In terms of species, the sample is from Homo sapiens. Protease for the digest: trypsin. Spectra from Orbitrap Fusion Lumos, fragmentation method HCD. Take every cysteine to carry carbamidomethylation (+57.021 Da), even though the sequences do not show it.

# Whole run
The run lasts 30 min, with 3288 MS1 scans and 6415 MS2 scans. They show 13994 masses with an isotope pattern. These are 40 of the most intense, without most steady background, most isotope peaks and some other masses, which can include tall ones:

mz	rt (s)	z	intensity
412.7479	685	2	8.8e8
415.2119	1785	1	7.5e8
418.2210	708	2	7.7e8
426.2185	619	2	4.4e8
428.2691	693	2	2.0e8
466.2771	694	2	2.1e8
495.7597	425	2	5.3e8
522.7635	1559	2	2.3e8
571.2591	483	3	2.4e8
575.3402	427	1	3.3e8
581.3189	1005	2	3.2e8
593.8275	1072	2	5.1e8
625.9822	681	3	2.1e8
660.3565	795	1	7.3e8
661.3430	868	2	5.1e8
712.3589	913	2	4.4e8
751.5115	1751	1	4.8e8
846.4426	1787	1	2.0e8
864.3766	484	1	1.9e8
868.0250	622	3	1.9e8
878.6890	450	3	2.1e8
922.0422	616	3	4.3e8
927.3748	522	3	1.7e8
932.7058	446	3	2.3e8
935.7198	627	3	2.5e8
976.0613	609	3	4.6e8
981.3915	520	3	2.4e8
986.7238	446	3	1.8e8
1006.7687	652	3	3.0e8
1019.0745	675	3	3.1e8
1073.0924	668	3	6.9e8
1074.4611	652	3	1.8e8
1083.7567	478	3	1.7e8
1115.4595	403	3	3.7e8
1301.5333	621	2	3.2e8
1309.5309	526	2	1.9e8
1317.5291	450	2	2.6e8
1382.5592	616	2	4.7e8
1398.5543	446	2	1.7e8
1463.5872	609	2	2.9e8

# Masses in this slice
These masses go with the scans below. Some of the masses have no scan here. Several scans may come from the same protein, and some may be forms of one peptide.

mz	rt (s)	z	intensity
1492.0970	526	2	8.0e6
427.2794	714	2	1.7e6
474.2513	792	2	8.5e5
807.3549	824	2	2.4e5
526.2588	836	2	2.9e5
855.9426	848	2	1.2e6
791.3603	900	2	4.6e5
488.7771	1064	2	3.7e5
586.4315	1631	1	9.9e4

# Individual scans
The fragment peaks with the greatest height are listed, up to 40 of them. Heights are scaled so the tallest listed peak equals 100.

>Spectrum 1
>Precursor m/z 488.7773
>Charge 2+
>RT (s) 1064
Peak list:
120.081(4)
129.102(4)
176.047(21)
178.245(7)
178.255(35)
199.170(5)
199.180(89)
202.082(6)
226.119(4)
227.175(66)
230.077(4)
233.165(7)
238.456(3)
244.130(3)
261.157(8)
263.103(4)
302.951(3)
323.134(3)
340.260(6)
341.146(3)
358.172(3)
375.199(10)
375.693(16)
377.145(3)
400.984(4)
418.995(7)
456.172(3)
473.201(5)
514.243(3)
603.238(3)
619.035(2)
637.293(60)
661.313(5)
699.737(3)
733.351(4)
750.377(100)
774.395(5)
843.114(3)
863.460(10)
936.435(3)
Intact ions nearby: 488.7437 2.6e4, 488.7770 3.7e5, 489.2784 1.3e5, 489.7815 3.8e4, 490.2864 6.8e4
First choice: LILFDEAR
Match probability: 90%
From: Krev interaction trapped protein 1 (KRIT1, O00522)
Peak annotations: 120.081 [F immonium], 199.180 [a_2+], 227.175 [b_2+], 263.103 [internal FD], 340.260 [b_3+], 358.172 [y_3-NH3+], 375.199 [y_3+], 375.693 [y_6++], 473.201 [y_4-NH3+], 637.293 [y_5+], 733.351 [y_6-NH3+], 750.377 [y_6+], 863.460 [y_7+]

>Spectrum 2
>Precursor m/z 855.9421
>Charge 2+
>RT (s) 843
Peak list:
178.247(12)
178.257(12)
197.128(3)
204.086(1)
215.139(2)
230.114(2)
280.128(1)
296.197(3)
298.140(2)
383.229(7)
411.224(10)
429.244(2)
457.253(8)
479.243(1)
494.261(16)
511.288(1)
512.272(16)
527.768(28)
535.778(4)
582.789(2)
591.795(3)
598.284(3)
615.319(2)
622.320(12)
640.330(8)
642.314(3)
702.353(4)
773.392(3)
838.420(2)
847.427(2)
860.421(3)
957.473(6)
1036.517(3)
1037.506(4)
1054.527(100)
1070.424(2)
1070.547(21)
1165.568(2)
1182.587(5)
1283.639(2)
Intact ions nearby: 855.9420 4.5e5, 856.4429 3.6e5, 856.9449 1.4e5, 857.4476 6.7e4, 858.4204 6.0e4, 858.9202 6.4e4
First choice: QSVLTQPPSASGTPGQR
Match probability: 99%
From: Immunoglobulin lambda variable 1-47 (IGLV1-47, P01700) (or a close relative)
Peak annotations: 197.128 [internal LT-H2O], 215.139 [internal LT], 230.114 [internal TQ], 298.140 [b_3-NH3+], 411.224 [b_4-NH3+], 457.253 [y_4+], 479.243 [y_10++], 511.288 [b_5-H2O+], 512.272 [b_5-NH3+], 527.768 [y_11++], 582.789 [y_12-H2O++], 591.795 [y_12++], 615.319 [y_6+], 640.330 [b_6-NH3+], 642.314 [y_13++], 702.353 [y_7+], 773.392 [y_8+], 847.427 [parent-NH3++], 860.421 [y_9+], 957.473 [y_10+], 1036.517 [y_11-H2O+], 1037.506 [y_11-NH3+], 1054.527 [y_11+], 1165.568 [y_12-NH3+], 1182.587 [y_12+], 1283.639 [y_13+]

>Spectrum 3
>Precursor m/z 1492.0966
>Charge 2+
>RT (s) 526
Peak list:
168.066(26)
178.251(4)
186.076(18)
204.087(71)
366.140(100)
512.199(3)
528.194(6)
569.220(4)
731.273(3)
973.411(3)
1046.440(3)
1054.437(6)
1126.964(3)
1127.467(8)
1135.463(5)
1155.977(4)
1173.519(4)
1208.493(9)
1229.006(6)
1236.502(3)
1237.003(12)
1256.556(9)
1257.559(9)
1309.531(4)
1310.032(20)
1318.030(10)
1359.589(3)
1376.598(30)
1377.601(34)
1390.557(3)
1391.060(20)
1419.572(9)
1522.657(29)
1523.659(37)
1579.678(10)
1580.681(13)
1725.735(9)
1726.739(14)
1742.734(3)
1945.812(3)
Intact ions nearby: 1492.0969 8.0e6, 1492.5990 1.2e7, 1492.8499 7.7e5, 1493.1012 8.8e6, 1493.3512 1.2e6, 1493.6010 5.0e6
First choice: no confident match

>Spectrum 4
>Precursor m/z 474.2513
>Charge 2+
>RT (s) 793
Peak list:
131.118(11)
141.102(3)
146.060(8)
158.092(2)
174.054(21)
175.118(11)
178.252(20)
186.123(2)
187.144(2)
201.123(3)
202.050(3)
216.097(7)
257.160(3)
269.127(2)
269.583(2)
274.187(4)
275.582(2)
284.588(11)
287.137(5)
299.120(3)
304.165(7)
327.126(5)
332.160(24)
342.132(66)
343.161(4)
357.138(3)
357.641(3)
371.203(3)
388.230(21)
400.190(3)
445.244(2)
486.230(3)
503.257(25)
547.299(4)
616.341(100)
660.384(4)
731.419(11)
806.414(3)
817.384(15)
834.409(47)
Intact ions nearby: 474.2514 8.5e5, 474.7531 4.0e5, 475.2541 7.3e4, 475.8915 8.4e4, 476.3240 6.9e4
First choice: IW(diox)LDNVR
Match probability: 90%
From: CD5 antigen-like (CD5L, O43866) (or a close relative)
Peak annotations: 158.092 [y_1-NH3+], 175.118 [y_1+], 257.160 [y_2-NH3+], 274.187 [y_2+], 304.165 [a_2+], 332.160 [b_2+], 343.161 [internal LDN], 371.203 [y_3-NH3+], 388.230 [y_3+], 445.244 [b_3+], 486.230 [y_4-NH3+], 503.257 [y_4+], 616.341 [y_5+], 817.384 [y_6-NH3+], 834.409 [y_6+]

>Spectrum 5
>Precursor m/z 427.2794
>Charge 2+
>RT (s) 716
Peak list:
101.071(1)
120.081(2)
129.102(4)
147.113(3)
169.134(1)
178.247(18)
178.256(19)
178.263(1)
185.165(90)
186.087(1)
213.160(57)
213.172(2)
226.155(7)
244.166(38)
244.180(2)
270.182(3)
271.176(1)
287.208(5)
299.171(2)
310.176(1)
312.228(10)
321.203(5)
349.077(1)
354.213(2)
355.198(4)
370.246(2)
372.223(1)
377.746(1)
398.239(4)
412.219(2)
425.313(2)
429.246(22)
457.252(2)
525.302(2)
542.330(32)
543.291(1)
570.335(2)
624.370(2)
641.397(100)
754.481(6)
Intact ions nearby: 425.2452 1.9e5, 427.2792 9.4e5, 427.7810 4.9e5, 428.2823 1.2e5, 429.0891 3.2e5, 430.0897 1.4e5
First choice: VIVIGAGKP
Match probability: 75%
Peak annotations: 185.165 [a_2+], 186.087 [internal GAG], 213.160 [b_2+], 226.155 [y_2-H2O+], 244.166 [y_2+], 270.182 [internal VIG], 299.171 [internal IGAG], 312.228 [b_3+], 321.203 [y_7++], 354.213 [y_4-H2O+], 355.198 [y_4-NH3+], 372.223 [y_4+], 377.746 [y_8++], 412.219 [y_5-NH3+], 425.313 [b_4+], 429.246 [y_5+], 525.302 [y_6-NH3+], 542.330 [y_6+], 624.370 [y_7-NH3+], 641.397 [y_7+], 754.481 [y_8+]

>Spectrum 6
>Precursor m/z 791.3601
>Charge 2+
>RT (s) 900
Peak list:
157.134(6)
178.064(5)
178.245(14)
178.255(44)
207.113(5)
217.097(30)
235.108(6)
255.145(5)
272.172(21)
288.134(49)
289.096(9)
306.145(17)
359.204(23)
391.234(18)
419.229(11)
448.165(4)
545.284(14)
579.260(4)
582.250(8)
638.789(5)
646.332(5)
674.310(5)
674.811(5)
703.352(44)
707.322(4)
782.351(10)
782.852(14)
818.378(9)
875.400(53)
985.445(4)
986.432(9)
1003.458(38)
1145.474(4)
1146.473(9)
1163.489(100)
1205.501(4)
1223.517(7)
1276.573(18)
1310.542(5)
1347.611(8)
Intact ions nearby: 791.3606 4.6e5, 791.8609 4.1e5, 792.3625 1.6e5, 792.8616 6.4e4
First choice: FSAICQGDGTWSPR
Match probability: 99%
From: C4b-binding protein alpha chain (C4BPA, P04003)
Peak annotations: 207.113 [a_2+], 217.097 [b_2-H2O+], 235.108 [b_2+], 255.145 [y_2-NH3+], 272.172 [y_2+], 288.134 [b_3-H2O+], 289.096 [internal CQ], 306.145 [b_3+], 359.204 [y_3+], 391.234 [a_4+], 419.229 [b_4+], 545.284 [y_4+], 579.260 [b_5+], 582.250 [y_10++], 638.789 [y_11++], 646.332 [y_5+], 674.310 [y_12++], 674.811 [y_12++ isotope], 703.352 [y_6+], 707.322 [b_6+], 782.351 [parent-H2O++], 782.852 [parent-NH3++], 818.378 [y_7+], 875.400 [y_8+], 985.445 [y_9-H2O+], 986.432 [y_9-NH3+], 1003.458 [y_9+], 1145.474 [y_10-H2O+], 1146.473 [y_10-NH3+], 1163.489 [y_10+], 1205.501 [b_11-H2O+], 1223.517 [b_11+], 1276.573 [y_11+], 1310.542 [b_12+], 1347.611 [y_12+]

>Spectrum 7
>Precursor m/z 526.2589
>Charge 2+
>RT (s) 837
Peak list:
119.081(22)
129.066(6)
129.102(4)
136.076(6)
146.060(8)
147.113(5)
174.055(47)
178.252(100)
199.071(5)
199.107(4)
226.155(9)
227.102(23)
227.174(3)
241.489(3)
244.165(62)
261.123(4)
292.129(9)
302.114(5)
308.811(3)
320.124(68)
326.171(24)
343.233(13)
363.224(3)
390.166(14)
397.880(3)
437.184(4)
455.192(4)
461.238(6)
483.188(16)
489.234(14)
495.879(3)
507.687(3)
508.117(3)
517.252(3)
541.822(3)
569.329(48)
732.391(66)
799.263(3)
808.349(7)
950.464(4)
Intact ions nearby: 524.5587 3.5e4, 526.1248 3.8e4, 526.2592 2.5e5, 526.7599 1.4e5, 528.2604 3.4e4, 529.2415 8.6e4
First choice: TW(diox)YPEVPK
Match probability: 90%
From: C4b-binding protein alpha chain (C4BPA, P04003)
Peak annotations: 129.102 [y_1-H2O+], 136.076 [Y immonium], 147.113 [y_1+], 199.107 [internal PE-CO], 226.155 [y_2-H2O+], 227.102 [internal PE], 244.165 [y_2+], 261.123 [internal YP], 292.129 [a_2+], 302.114 [b_2-H2O+], 320.124 [b_2+], 326.171 [internal PEV], 343.233 [y_3+], 390.166 [internal YPE], 455.192 [a_3+], 483.188 [b_3+], 489.234 [internal YPEV], 517.252 [parent-H2O++], 569.329 [y_5+], 732.391 [y_6+], 808.349 [b_6+], 950.464 [y_7+]

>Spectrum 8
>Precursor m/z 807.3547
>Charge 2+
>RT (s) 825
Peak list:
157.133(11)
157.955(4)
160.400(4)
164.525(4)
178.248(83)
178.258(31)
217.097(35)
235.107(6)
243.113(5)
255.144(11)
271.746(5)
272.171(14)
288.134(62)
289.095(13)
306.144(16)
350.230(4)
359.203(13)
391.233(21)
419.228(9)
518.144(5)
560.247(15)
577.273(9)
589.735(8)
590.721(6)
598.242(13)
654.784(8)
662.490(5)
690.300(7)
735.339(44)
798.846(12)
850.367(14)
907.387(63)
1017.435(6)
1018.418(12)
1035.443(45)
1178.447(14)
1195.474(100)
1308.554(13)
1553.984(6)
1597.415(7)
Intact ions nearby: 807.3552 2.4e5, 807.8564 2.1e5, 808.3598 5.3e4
Against scan 6, this peptide measures about 31.99 Da heavier. Shared peaks include that scan's b_2+, b_3+, b_4+, y_2+ and y_3+. Moved by the same mass: that scan's y_4+ to 577.273, y_6+ to 735.339, y_7+ to 850.367, y_8+ to 907.387, y_9+ to 1035.443.
First choice: FSAICQGDGTW(diox)SPR
Match probability: 90%
From: C4b-binding protein alpha chain (C4BPA, P04003)
Peak annotations: 217.097 [b_2-H2O+], 235.107 [b_2+], 255.144 [y_2-NH3+], 272.171 [y_2+], 288.134 [b_3-H2O+], 289.095 [internal CQ], 306.144 [b_3+], 359.203 [y_3+], 391.233 [a_4+], 419.228 [b_4+], 560.247 [y_4-NH3+], 577.273 [y_4+], 598.242 [y_10++], 654.784 [y_11++], 690.300 [y_12++], 735.339 [y_6+], 798.846 [parent-NH3++], 850.367 [y_7+], 907.387 [y_8+], 1017.435 [y_9-H2O+], 1018.418 [y_9-NH3+], 1035.443 [y_9+], 1178.447 [y_10-NH3+], 1195.474 [y_10+], 1308.554 [y_11+]

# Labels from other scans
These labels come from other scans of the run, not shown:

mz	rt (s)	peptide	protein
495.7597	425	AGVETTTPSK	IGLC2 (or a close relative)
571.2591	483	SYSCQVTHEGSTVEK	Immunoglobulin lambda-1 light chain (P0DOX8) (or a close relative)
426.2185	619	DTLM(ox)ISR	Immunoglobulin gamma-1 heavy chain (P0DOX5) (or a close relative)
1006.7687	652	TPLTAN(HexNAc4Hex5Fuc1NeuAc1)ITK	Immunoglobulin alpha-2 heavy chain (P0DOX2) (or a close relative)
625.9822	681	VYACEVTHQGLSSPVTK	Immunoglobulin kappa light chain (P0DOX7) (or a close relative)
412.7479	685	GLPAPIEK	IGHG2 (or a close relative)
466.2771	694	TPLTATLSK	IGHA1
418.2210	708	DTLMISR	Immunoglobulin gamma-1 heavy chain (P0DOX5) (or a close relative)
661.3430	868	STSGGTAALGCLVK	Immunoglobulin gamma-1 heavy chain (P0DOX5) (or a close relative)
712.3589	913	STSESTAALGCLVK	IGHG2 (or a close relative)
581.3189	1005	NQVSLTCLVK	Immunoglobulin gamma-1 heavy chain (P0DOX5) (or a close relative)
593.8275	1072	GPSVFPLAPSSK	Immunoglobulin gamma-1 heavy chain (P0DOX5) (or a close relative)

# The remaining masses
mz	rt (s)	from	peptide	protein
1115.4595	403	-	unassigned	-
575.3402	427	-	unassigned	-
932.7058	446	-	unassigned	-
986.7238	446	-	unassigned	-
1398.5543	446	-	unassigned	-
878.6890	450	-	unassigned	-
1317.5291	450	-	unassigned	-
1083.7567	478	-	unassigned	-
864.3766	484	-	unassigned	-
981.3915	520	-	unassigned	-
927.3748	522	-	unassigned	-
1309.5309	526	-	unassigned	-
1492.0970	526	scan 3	unassigned	-
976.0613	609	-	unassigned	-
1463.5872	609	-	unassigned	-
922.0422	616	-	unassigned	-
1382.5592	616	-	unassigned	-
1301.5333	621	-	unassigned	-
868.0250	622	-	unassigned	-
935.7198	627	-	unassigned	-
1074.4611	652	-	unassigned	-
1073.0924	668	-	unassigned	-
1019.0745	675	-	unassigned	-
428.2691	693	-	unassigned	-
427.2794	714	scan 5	VIVIGAGKP (uncertain)	-
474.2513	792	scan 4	IW(diox)LDNVR	CD5L (or a close relative)
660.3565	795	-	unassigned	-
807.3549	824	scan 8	FSAICQGDGTW(diox)SPR	C4BPA
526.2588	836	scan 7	TW(diox)YPEVPK	C4BPA
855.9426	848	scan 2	QSVLTQPPSASGTPGQR	IGLV1-47 (or a close relative)
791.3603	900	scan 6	FSAICQGDGTWSPR	C4BPA
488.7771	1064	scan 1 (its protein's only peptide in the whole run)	LILFDEAR	KRIT1 (rests on one peptide)
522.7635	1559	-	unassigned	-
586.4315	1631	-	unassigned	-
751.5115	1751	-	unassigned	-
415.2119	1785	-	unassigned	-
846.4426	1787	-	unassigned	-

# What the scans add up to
- Scans 6, 7 and 8: 2 peptides of C4b-binding protein alpha chain (C4BPA, P04003). These scans cover residues 405-418 and 530-537 of its 597 residues.